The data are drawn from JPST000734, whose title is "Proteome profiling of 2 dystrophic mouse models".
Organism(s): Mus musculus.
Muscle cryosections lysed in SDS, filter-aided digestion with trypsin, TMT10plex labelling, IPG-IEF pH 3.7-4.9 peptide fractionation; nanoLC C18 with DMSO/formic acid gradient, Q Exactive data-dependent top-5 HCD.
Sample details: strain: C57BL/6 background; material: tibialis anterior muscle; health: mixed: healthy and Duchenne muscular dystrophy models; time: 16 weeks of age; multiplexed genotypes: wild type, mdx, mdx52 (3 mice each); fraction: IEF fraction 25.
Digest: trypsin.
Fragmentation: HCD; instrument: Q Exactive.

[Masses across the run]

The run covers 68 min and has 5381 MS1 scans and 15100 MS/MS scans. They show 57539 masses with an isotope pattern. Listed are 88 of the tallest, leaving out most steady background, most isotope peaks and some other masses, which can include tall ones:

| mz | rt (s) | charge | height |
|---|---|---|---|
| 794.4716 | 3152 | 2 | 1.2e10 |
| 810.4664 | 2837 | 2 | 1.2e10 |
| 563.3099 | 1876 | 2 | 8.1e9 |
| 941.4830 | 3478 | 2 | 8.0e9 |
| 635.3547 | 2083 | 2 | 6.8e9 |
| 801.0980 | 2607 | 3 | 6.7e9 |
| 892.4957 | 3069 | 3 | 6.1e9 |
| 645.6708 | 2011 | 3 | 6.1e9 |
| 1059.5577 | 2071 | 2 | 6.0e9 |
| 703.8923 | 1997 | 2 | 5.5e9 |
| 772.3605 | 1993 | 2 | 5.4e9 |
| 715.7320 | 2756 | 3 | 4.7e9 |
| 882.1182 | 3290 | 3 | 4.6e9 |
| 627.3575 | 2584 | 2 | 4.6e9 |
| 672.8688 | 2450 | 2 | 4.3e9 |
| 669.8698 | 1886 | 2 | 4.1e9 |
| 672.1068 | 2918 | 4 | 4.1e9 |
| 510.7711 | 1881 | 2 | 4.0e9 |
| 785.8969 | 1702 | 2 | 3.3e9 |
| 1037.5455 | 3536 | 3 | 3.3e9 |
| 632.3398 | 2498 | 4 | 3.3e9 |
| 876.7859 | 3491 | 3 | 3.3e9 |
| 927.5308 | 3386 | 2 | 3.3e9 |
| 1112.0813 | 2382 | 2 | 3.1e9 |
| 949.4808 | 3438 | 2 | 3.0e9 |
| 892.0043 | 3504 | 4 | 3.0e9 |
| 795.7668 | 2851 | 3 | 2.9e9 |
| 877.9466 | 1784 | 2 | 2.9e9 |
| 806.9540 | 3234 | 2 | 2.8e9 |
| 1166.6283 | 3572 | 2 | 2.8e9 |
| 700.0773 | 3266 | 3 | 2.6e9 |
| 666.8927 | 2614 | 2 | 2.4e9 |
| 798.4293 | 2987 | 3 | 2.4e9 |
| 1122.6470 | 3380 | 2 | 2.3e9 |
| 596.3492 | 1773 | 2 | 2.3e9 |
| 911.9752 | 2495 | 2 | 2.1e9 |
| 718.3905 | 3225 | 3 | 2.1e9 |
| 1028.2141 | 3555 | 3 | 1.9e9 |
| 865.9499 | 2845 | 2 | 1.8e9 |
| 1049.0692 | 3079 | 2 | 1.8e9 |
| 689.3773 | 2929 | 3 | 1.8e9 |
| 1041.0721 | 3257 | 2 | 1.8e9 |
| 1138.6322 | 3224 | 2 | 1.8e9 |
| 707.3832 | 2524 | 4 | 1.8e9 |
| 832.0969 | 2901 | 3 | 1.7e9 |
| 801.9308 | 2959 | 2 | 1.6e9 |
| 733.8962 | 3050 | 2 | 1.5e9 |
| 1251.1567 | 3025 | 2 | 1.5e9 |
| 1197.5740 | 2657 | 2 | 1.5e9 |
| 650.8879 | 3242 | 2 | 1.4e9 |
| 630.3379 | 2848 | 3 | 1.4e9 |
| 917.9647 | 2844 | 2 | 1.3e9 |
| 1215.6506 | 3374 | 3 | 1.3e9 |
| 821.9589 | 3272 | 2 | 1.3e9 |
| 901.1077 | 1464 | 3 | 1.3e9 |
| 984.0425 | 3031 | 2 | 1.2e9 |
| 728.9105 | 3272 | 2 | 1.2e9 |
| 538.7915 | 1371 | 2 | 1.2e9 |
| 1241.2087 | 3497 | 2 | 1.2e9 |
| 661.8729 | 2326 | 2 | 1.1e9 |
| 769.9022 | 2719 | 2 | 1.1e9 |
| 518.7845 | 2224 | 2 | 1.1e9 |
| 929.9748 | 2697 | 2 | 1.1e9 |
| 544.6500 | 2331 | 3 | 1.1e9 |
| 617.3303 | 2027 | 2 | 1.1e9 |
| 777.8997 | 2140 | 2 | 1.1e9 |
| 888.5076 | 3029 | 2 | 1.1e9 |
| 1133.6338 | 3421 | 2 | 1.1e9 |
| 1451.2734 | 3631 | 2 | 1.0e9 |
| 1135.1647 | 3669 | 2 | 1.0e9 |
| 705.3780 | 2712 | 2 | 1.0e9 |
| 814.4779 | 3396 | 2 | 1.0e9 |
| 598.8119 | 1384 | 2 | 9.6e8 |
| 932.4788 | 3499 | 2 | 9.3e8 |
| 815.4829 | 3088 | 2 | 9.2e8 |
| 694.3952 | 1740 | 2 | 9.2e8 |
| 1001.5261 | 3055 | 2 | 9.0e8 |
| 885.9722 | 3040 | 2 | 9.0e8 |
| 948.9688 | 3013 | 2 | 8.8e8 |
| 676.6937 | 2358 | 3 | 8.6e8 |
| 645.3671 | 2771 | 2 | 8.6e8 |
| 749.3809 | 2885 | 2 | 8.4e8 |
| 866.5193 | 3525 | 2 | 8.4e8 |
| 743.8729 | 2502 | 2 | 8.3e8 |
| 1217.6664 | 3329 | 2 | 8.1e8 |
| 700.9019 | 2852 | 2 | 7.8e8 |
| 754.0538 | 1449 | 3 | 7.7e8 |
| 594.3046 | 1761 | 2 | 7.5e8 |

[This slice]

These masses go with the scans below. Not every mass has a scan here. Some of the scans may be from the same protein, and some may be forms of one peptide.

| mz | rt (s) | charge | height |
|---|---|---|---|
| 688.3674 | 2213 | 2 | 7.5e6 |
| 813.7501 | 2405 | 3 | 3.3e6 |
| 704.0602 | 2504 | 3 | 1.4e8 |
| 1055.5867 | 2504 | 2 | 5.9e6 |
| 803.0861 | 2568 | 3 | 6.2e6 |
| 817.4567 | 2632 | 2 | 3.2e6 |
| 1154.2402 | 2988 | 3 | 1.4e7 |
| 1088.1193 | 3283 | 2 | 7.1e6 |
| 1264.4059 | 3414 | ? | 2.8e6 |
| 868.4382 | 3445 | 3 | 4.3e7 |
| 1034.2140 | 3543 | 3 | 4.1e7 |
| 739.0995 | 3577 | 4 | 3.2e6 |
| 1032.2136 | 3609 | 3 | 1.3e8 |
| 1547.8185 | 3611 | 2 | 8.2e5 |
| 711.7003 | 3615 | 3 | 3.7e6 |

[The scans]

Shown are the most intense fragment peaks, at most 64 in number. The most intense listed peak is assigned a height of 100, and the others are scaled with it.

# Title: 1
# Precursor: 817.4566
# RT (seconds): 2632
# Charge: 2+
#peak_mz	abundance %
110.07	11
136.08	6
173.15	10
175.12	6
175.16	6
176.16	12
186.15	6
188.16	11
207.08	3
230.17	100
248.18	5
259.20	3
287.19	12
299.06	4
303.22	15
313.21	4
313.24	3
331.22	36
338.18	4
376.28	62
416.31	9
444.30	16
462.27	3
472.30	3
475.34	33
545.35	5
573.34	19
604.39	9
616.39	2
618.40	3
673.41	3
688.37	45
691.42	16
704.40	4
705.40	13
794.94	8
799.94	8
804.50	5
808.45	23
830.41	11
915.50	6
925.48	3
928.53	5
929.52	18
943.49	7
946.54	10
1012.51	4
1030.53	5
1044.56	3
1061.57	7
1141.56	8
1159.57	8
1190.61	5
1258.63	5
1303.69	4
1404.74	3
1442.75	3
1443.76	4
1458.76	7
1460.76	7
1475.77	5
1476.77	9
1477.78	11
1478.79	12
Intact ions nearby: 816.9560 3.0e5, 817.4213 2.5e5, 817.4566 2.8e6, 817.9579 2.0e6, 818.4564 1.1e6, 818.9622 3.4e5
Likeliest peptide: [TMT6plex]-LTPYE[Methyl]VDELRR
How sure: toss-up, 40%
Next best: none close
From: Probable ATP-dependent RNA helicase DDX17 (Ddx17, Q501J6), if the peptide is right
Identified fragments:
175.12 y1
331.22 y2
573.34 y4
688.37 y5
444.30 b2
946.54 b6
1061.57 b7
1190.61 b8
1303.69 b9
313.21 y2-H2O
928.53 b6-H2O
416.31 a2
808.45 prec-H2O^2+
136.08 immonium Y
230.17 intact tag

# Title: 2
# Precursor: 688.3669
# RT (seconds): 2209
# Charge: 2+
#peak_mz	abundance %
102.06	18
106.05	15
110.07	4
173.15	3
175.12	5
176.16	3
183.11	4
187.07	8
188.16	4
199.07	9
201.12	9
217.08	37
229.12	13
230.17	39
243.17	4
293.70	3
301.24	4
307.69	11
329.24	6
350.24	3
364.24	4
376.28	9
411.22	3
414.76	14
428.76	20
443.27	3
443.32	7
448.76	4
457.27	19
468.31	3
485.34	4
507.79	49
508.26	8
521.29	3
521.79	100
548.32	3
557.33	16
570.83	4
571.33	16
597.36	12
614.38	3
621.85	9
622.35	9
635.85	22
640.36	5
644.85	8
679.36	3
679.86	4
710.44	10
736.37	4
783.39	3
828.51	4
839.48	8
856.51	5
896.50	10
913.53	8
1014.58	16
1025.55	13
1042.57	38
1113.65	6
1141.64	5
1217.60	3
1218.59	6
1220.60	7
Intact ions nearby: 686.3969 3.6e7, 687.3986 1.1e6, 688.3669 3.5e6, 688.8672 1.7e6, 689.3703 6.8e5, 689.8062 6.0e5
Likeliest peptide: [TMT6plex]-VRELEGEVES
How sure: near certain, 99%
Next best: none close
From: Myosin-2 (Myh2, G3UW82)
Identified fragments:
106.05 y1
329.24 b1
485.34 b2
614.38 b3
856.51 b5
428.76 b5^2+
913.53 b6
457.27 b6^2+
1042.57 b7
521.79 b7^2+
1141.64 b8
571.33 b8^2+
635.85 b9^2+
217.08 y2-H2O
468.31 b2-NH3
597.36 b3-NH3
710.44 b4-NH3
839.48 b5-NH3
896.50 b6-NH3
448.76 b6-NH3^2+
1025.55 b7-NH3
301.24 a1
828.51 a5
1014.58 a7
1113.65 a8
679.36 prec-H2O^2+
187.07 internal EG
201.12 internal EV-CO
229.12 internal EV
102.06 immonium E
230.17 intact tag
679.86 prec-H2O^2+ 13C

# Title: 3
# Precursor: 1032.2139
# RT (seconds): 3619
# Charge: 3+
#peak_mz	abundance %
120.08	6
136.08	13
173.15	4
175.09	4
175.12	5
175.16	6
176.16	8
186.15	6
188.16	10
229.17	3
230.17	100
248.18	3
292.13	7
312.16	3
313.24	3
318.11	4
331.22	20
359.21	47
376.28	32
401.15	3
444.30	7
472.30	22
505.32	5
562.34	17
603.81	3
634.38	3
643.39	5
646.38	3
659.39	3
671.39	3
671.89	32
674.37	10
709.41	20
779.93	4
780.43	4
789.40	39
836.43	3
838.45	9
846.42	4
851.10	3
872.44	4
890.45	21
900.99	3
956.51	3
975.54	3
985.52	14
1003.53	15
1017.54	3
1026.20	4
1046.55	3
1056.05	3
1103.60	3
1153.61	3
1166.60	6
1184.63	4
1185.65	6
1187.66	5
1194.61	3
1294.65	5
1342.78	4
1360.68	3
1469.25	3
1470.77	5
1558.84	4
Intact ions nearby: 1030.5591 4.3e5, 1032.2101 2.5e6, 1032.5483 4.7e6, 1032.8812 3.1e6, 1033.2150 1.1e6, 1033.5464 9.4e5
Likeliest peptide: [TMT6plex]-ELW[Oxidation]DTLYQLETDK[TMT6plex]FEFGEK[TMT6plex]
How sure: very likely, 90%
Next best: none close
From: Troponin T, fast skeletal muscle (Tnnt3, Q9QZ47)
Identified fragments:
376.28 y1
505.32 y2
562.34 y3
709.41 y4
838.45 y5
985.52 y6
1342.78 y7
671.89 y7^2+
1558.84 y9
779.93 y9^2+
900.99 y11^2+
1046.55 y13^2+
1153.61 y15^2+
359.21 b1
472.30 b2
674.37 b3
789.40 b4
890.45 b5
1003.53 b6
1166.60 b7
1294.65 b8
956.51 y12-NH3^2+
872.44 b5-H2O
331.22 a1
444.30 a2
646.38 a3
975.54 a6
1026.20 prec-H2O^3+
292.13 internal YQ
318.11 internal W[Oxidation]D
634.38 internal K[TMT6plex]FE
120.08 immonium F
136.08 immonium Y
230.17 intact tag
780.43 y9^2+ 13C

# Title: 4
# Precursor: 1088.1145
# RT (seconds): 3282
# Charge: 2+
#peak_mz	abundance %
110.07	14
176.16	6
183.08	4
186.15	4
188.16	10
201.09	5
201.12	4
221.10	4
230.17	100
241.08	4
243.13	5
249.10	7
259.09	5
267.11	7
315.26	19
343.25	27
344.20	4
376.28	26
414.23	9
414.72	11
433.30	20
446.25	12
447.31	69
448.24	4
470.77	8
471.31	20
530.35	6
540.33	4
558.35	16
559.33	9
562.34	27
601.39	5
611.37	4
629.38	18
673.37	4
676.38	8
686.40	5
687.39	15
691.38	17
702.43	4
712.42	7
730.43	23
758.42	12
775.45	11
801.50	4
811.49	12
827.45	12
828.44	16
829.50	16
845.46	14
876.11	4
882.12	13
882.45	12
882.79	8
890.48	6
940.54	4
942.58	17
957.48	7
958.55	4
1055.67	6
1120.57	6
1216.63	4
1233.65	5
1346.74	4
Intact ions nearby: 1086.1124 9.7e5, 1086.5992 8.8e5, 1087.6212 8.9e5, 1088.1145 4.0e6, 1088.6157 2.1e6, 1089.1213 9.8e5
Likeliest peptide: [TMT6plex]-IQSATVLLTEDVNDAK[TMT6plex]
How sure: near certain, 99%
Next best: none close
From: F-box only protein 22 (Fbxo22, Q78JE5)
Identified fragments:
376.28 y1
447.31 y2
562.34 y3
676.38 y4
775.45 y5
890.48 y6
1120.57 y8
1233.65 y9
1346.74 y10
343.25 b1
471.31 b2
558.35 b3
629.38 b4
730.43 b5
829.50 b6
942.58 b7
1055.67 b8
758.42 y5-NH3
1216.63 y9-NH3
540.33 b3-H2O
611.37 b4-H2O
712.42 b5-H2O
811.49 b6-H2O
315.26 a1
530.35 a3
601.39 a4
702.43 a5
801.50 a6
201.12 internal TV
230.17 intact tag

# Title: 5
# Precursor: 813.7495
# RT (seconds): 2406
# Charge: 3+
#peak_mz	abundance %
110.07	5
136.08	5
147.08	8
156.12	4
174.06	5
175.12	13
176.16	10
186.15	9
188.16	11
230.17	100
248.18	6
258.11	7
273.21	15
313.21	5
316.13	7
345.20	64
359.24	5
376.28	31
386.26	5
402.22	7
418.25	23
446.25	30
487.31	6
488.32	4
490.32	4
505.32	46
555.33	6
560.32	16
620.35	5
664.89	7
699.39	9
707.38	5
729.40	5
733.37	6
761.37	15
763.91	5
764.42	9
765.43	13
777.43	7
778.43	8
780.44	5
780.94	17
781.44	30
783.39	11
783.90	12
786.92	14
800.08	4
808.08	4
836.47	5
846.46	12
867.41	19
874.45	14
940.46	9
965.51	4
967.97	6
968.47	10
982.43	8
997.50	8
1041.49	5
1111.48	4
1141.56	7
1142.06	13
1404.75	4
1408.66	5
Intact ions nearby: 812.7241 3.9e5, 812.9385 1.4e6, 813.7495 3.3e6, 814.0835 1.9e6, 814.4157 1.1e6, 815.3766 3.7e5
Likeliest peptide: [TMT6plex]-DTPW[Dioxidation]LPK[TMT6plex]EDC[Carbamidomethyl]SDEK[TMT6plex]
How sure: very likely, 90%
Next best: none close
From: Protein-arginine deiminase type-2 (Padi2, Q08642)
Identified fragments:
376.28 y1
505.32 y2
620.35 y3
707.38 y4
867.41 y5
982.43 y6
1111.48 y7
997.50 y12^2+
345.20 b1
446.25 b2
761.37 b4
874.45 b5
664.89 b7^2+
729.40 b8^2+
786.92 b9^2+
967.97 b12^2+
487.31 y2-H2O
940.46 y11-NH3^2+
418.25 a2
733.37 a4
846.46 a5
808.08 prec-NH3^3+
316.13 internal PW[Dioxidation]
699.39 internal PK[TMT6plex]ED
230.17 intact tag
968.47 b12^2+ 13C

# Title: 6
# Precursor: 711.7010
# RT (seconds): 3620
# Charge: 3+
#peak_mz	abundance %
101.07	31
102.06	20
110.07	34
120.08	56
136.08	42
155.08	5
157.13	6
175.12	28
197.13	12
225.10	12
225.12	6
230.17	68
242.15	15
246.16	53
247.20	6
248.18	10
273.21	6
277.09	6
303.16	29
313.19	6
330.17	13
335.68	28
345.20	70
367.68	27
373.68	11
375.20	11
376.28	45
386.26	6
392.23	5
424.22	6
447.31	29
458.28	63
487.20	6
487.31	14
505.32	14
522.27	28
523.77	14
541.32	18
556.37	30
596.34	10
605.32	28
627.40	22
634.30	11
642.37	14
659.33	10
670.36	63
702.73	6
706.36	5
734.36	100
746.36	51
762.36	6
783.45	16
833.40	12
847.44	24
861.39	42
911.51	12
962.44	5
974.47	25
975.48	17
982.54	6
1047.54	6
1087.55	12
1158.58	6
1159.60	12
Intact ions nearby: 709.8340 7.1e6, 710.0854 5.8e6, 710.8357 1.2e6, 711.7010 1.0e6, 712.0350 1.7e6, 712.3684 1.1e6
Likeliest peptide: [TMT6plex]-DLM[Oxidation]ELQALIDSHFEAR
How sure: near certain, 99%
Next best: none close
From: Troponin T, fast skeletal muscle (Tnnt3, Q9QZ47)
Identified fragments:
175.12 y1
246.16 y2
375.20 y3
522.27 y4
659.33 y5
330.17 y5^2+
746.36 y6
373.68 y6^2+
861.39 y7
974.47 y8
1087.55 y9
1158.58 y10
345.20 b1
458.28 b2
605.32 b3
734.36 b4
847.44 b5
541.32 b3-CH4SO
670.36 b4-CH4SO
783.45 b5-CH4SO
911.51 b6-CH4SO
982.54 b7-CH4SO
706.36 a4
225.10 internal SH
242.15 internal LQ
277.09 internal M[Oxidation]E
313.19 internal LQA
487.20 internal DSHF
101.07 immonium Q
102.06 immonium E
110.07 immonium H
120.08 immonium F
230.17 intact tag

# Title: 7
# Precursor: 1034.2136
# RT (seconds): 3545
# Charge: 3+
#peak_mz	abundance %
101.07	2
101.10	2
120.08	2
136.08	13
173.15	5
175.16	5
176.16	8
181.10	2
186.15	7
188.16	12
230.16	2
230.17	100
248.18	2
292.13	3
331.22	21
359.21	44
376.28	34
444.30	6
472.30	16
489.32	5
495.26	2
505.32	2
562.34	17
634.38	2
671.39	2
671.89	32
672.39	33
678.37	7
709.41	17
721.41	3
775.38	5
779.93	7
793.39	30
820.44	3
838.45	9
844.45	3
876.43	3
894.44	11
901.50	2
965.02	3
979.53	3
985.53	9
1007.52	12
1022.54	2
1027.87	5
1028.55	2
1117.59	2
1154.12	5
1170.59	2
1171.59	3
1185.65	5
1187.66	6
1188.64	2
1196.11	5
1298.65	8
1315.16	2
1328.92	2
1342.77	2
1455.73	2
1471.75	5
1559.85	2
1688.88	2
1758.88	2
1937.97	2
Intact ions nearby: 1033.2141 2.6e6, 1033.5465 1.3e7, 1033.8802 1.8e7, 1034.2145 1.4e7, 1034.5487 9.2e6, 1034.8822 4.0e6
Relative to scan 3, the neutral mass is about 6.00 Da heavier. Shared peaks include that scan's y2, y3, y4, y5, y6, y7, y7^2+ and y9^2+.
Likeliest peptide: [TMT6plex]-ELWDTLYQLETDK[TMT6plex]FEFGEK[TMT6plex] and a sodium ion in place of a proton (+21.982 Da), position not fixed by the fragments
How sure: very likely, 90%
Next best: none close
From: Troponin T, fast skeletal muscle (Tnnt3, Q9QZ47)
Identified fragments:
376.28 y1
505.32 y2
562.34 y3
709.41 y4
838.45 y5
985.53 y6
1342.77 y7
671.89 y7^2+
779.93 y9^2+
844.45 y10^2+
965.02 y12^2+
1315.16 y17^2+
359.21 b1
472.30 b2
1298.65 b17^2+
820.44 y5-H2O
331.22 a1
444.30 a2
292.13 internal YQ
634.38 internal K[TMT6plex]FE
721.41 internal TDK[TMT6plex]F
101.07 immonium Q
120.08 immonium F
136.08 immonium Y
230.17 intact tag
672.39 y7^2+ 13C

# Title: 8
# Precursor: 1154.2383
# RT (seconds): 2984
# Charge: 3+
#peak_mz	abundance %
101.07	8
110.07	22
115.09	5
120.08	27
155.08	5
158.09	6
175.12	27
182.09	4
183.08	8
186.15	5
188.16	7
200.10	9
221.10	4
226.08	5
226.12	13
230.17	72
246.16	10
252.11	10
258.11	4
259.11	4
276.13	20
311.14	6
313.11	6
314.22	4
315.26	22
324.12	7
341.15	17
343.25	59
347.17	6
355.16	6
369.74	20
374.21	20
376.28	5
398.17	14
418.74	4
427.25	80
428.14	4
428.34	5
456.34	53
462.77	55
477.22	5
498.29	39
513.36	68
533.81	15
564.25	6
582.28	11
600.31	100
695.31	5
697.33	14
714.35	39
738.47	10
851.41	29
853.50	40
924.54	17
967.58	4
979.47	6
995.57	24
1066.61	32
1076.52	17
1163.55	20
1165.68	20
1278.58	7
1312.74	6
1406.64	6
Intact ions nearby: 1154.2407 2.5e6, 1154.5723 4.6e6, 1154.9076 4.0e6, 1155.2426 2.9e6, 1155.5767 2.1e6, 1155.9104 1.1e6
Likeliest peptide: [TMT6plex]-LLGPQN[Deamidated]AAAVFQAQNSDVQDSPQHNPEQAR
How sure: near certain, 99%
Next best: none close
From: Myotilin (Myot, Q9JIF9)
Identified fragments:
175.12 y1
246.16 y2
374.21 y3
600.31 y5
714.35 y6
851.41 y7
979.47 y8
1076.52 y9
1163.55 y10
582.28 y10^2+
1278.58 y11
1406.64 y12
343.25 b1
456.34 b2
513.36 b3
738.47 b5
853.50 b6
924.54 b7
995.57 b8
1066.61 b9
1165.68 b10
1312.74 b11
158.09 y1-NH3
697.33 y6-NH3
695.31 y12-NH3^2+
315.26 a1
428.34 a2
967.58 a8
155.08 internal GP
200.10 internal QA
226.12 internal PQ
252.11 internal HN
258.11 internal EQ
276.13 internal FQ
341.15 internal PQN[Deamidated]
347.17 internal FQA
355.16 internal PEQ
398.17 internal GPQN[Deamidated]
477.22 internal PQHN
101.07 immonium Q
110.07 immonium H
120.08 immonium F
230.17 intact tag

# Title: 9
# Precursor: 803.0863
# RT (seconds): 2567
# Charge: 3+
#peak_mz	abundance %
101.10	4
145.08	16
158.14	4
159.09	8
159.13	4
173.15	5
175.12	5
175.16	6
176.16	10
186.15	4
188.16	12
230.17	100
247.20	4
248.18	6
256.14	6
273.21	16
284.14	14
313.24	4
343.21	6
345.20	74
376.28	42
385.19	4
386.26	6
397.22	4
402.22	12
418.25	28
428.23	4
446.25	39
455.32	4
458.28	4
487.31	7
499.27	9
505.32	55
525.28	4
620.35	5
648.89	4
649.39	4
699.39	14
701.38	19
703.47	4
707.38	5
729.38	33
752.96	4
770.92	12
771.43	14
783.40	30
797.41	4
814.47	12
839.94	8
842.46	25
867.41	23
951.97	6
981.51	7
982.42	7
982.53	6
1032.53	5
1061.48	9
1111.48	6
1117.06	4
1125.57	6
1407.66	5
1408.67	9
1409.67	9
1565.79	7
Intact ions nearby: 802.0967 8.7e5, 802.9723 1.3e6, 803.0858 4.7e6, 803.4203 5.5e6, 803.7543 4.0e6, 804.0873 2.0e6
Against scan 5, this peptide measures about 31.99 Da lighter. Recurring here: that scan's b1, b2, y1, y2, y3, y4, y5 and y7. Shifted by that mass, divided by the ion's charge: that scan's b4 to 729.38, b5 to 842.46, b7^2+ to 648.89, b9^2+ to 770.92, b12^2+ to 951.97.
Likeliest peptide: [TMT6plex]-DTPWLPK[TMT6plex]EDC[Carbamidomethyl]SDEK[TMT6plex]
How sure: near certain, 99%
Next best: none close
From: Protein-arginine deiminase type-2 (Padi2, Q08642)
Identified fragments:
376.28 y1
505.32 y2
620.35 y3
707.38 y4
867.41 y5
1111.48 y7
1565.79 y9
783.40 y9^2+
839.94 y10^2+
981.51 y12^2+
345.20 b1
446.25 b2
729.38 b4
842.46 b5
648.89 b7^2+
770.92 b9^2+
951.97 b12^2+
487.31 y2-H2O
428.23 b2-H2O
525.28 b3-H2O
418.25 a2
701.38 a4
814.47 a5
797.41 prec-NH3^3+
256.14 internal PW-CO
284.14 internal PW
385.19 internal TPW
397.22 internal PWL
455.32 internal PK[TMT6plex]
699.39 internal PK[TMT6plex]ED
159.09 immonium W
230.17 intact tag
649.39 b7^2+ 13C
771.43 b9^2+ 13C

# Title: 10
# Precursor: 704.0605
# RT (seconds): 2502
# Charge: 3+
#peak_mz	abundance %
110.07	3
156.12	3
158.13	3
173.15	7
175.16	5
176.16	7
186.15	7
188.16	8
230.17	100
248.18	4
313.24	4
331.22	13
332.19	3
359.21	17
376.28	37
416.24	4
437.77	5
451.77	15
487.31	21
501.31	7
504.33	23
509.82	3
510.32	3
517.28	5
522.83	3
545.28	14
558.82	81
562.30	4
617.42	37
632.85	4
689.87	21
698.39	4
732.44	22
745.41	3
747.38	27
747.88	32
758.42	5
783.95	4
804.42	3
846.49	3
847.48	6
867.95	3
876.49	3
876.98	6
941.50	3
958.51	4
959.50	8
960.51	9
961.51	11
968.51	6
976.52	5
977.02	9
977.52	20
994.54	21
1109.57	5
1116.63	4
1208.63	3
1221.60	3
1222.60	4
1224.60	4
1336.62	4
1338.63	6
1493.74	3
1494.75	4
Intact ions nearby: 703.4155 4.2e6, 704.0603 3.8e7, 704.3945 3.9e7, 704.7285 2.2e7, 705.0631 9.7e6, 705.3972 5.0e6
Likeliest peptide: [TMT6plex]-EGEK[TMT6plex]VDFDDIQK[TMT6plex]
How sure: near certain, 99%
Next best: none close
From: Troponin T, fast skeletal muscle (Tnnt3, Q9QZ47)
Identified fragments:
376.28 y1
504.33 y2
617.42 y3
732.44 y4
847.48 y5
994.54 y6
1109.57 y7
1208.63 y8
876.49 y11^2+
359.21 b1
416.24 b2
545.28 b3
451.77 b4^2+
501.31 b5^2+
1116.63 b6
558.82 b6^2+
689.87 b8^2+
1493.74 b9
747.38 b9^2+
867.95 b11^2+
487.31 y2-NH3
976.52 y6-H2O
977.52 y6-NH3
331.22 a1
517.28 a3
698.39 prec-NH3^3+
230.17 intact tag
747.88 b9^2+ 13C
876.98 y11^2+ 13C
1494.75 b9 13C

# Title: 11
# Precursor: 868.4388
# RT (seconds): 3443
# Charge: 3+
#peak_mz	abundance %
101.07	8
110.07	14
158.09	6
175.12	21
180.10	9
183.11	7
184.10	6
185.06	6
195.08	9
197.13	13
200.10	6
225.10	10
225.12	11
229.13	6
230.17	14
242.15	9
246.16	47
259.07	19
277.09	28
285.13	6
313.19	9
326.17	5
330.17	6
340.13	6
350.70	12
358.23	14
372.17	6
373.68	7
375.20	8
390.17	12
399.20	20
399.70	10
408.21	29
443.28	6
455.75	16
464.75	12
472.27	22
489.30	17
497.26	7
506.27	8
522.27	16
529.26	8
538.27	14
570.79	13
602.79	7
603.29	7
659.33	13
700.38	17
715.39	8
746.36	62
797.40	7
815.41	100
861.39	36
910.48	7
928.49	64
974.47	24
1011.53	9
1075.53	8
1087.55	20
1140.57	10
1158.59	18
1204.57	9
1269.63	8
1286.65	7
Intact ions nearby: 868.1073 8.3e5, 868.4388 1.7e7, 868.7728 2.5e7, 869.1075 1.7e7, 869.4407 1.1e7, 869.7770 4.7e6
Compared with scan 6, this peptide measures about 470.21 Da heavier. Recurring here: scan 6's y5, y5^2+, y6, y6^2+, y7, y8, y9 and y10. Moved by the same mass: that scan's b1 to 815.41 (b4 here), b2 to 928.49 (b5 here), b3 to 1075.53 (b6 here), b4 to 1204.57 (b7 here).
Likeliest peptide: [TMT6plex]-QNK[Succinyl]DLM[Oxidation]ELQALIDSHFEAR
How sure: very likely, 90%
Next best: none close
From: Troponin T, fast skeletal muscle (Tnnt3, Q9QZ47)
Identified fragments:
175.12 y1
246.16 y2
375.20 y3
522.27 y4
659.33 y5
330.17 y5^2+
746.36 y6
373.68 y6^2+
861.39 y7
974.47 y8
1087.55 y9
1158.59 y10
1286.65 y11
358.23 b1
472.27 b2
700.38 b3
350.70 b3^2+
815.41 b4
408.21 b4^2+
928.49 b5
464.75 b5^2+
1075.53 b6
538.27 b6^2+
1204.57 b7
602.79 b7^2+
158.09 y1-NH3
229.13 y2-NH3
1140.57 y10-H2O
570.79 y10-H2O^2+
1269.63 y11-NH3
797.40 b4-H2O
399.20 b4-H2O^2+
399.70 b4-NH3^2+
910.48 b5-H2O
455.75 b5-H2O^2+
1011.53 b6-CH4SO
529.26 b6-H2O^2+
200.10 internal QA
225.10 internal SH
242.15 internal LQ
259.07 internal M[Oxidation]E-H2O
277.09 internal M[Oxidation]E
285.13 internal HF
313.19 internal LQA
340.13 internal DSH
372.17 internal SHF
390.17 internal LM[Oxidation]E
101.07 immonium Q
110.07 immonium H
230.17 intact tag
603.29 b7^2+ 13C

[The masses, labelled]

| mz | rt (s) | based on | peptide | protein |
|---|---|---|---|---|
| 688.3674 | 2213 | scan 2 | [TMT6plex]-VRELEGEVES | Myh2 |
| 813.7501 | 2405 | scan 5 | [TMT6plex]-DTPW[Dioxidation]LPK[TMT6plex]EDC[Carbamidomethyl]SDEK[TMT6plex] | Padi2 |
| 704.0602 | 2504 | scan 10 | [TMT6plex]-EGEK[TMT6plex]VDFDDIQK[TMT6plex] | Tnnt3 |
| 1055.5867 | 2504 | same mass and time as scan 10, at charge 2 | [TMT6plex]-EGEK[TMT6plex]VDFDDIQK[TMT6plex] | Tnnt3 |
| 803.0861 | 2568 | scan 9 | [TMT6plex]-DTPWLPK[TMT6plex]EDC[Carbamidomethyl]SDEK[TMT6plex] | Padi2 |
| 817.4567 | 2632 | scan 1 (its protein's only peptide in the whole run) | [TMT6plex]-LTPYE[Methyl]VDELRR (only a guess) | Ddx17, if the peptide is right (rests on one peptide) |
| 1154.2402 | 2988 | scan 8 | [TMT6plex]-LLGPQN[Deamidated]AAAVFQAQNSDVQDSPQHNPEQAR | Myot |
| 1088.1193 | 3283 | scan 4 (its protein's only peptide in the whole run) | [TMT6plex]-IQSATVLLTEDVNDAK[TMT6plex] | Fbxo22 (rests on one peptide) |
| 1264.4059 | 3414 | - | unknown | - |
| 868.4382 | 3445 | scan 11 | [TMT6plex]-QNK[Succinyl]DLM[Oxidation]ELQALIDSHFEAR | Tnnt3 |
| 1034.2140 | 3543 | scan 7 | [TMT6plex]-ELWDTLYQLETDK[TMT6plex]FEFGEK[TMT6plex] plus a sodium ion in place of a proton (+21.982 Da), site not determined | Tnnt3 |
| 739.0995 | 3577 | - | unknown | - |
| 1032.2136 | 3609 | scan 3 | [TMT6plex]-ELW[Oxidation]DTLYQLETDK[TMT6plex]FEFGEK[TMT6plex] | Tnnt3 |
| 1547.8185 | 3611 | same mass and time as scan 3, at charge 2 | [TMT6plex]-ELW[Oxidation]DTLYQLETDK[TMT6plex]FEFGEK[TMT6plex] | Tnnt3 |
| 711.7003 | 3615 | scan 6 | [TMT6plex]-DLM[Oxidation]ELQALIDSHFEAR | Tnnt3 |

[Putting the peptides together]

- Scans 3, 6, 7, 10 and 11: 4 peptides of Troponin T, fast skeletal muscle (Tnnt3, Q9QZ47). These scans cover residues 64-75, 78-96 and 216-234 of its 272 residues.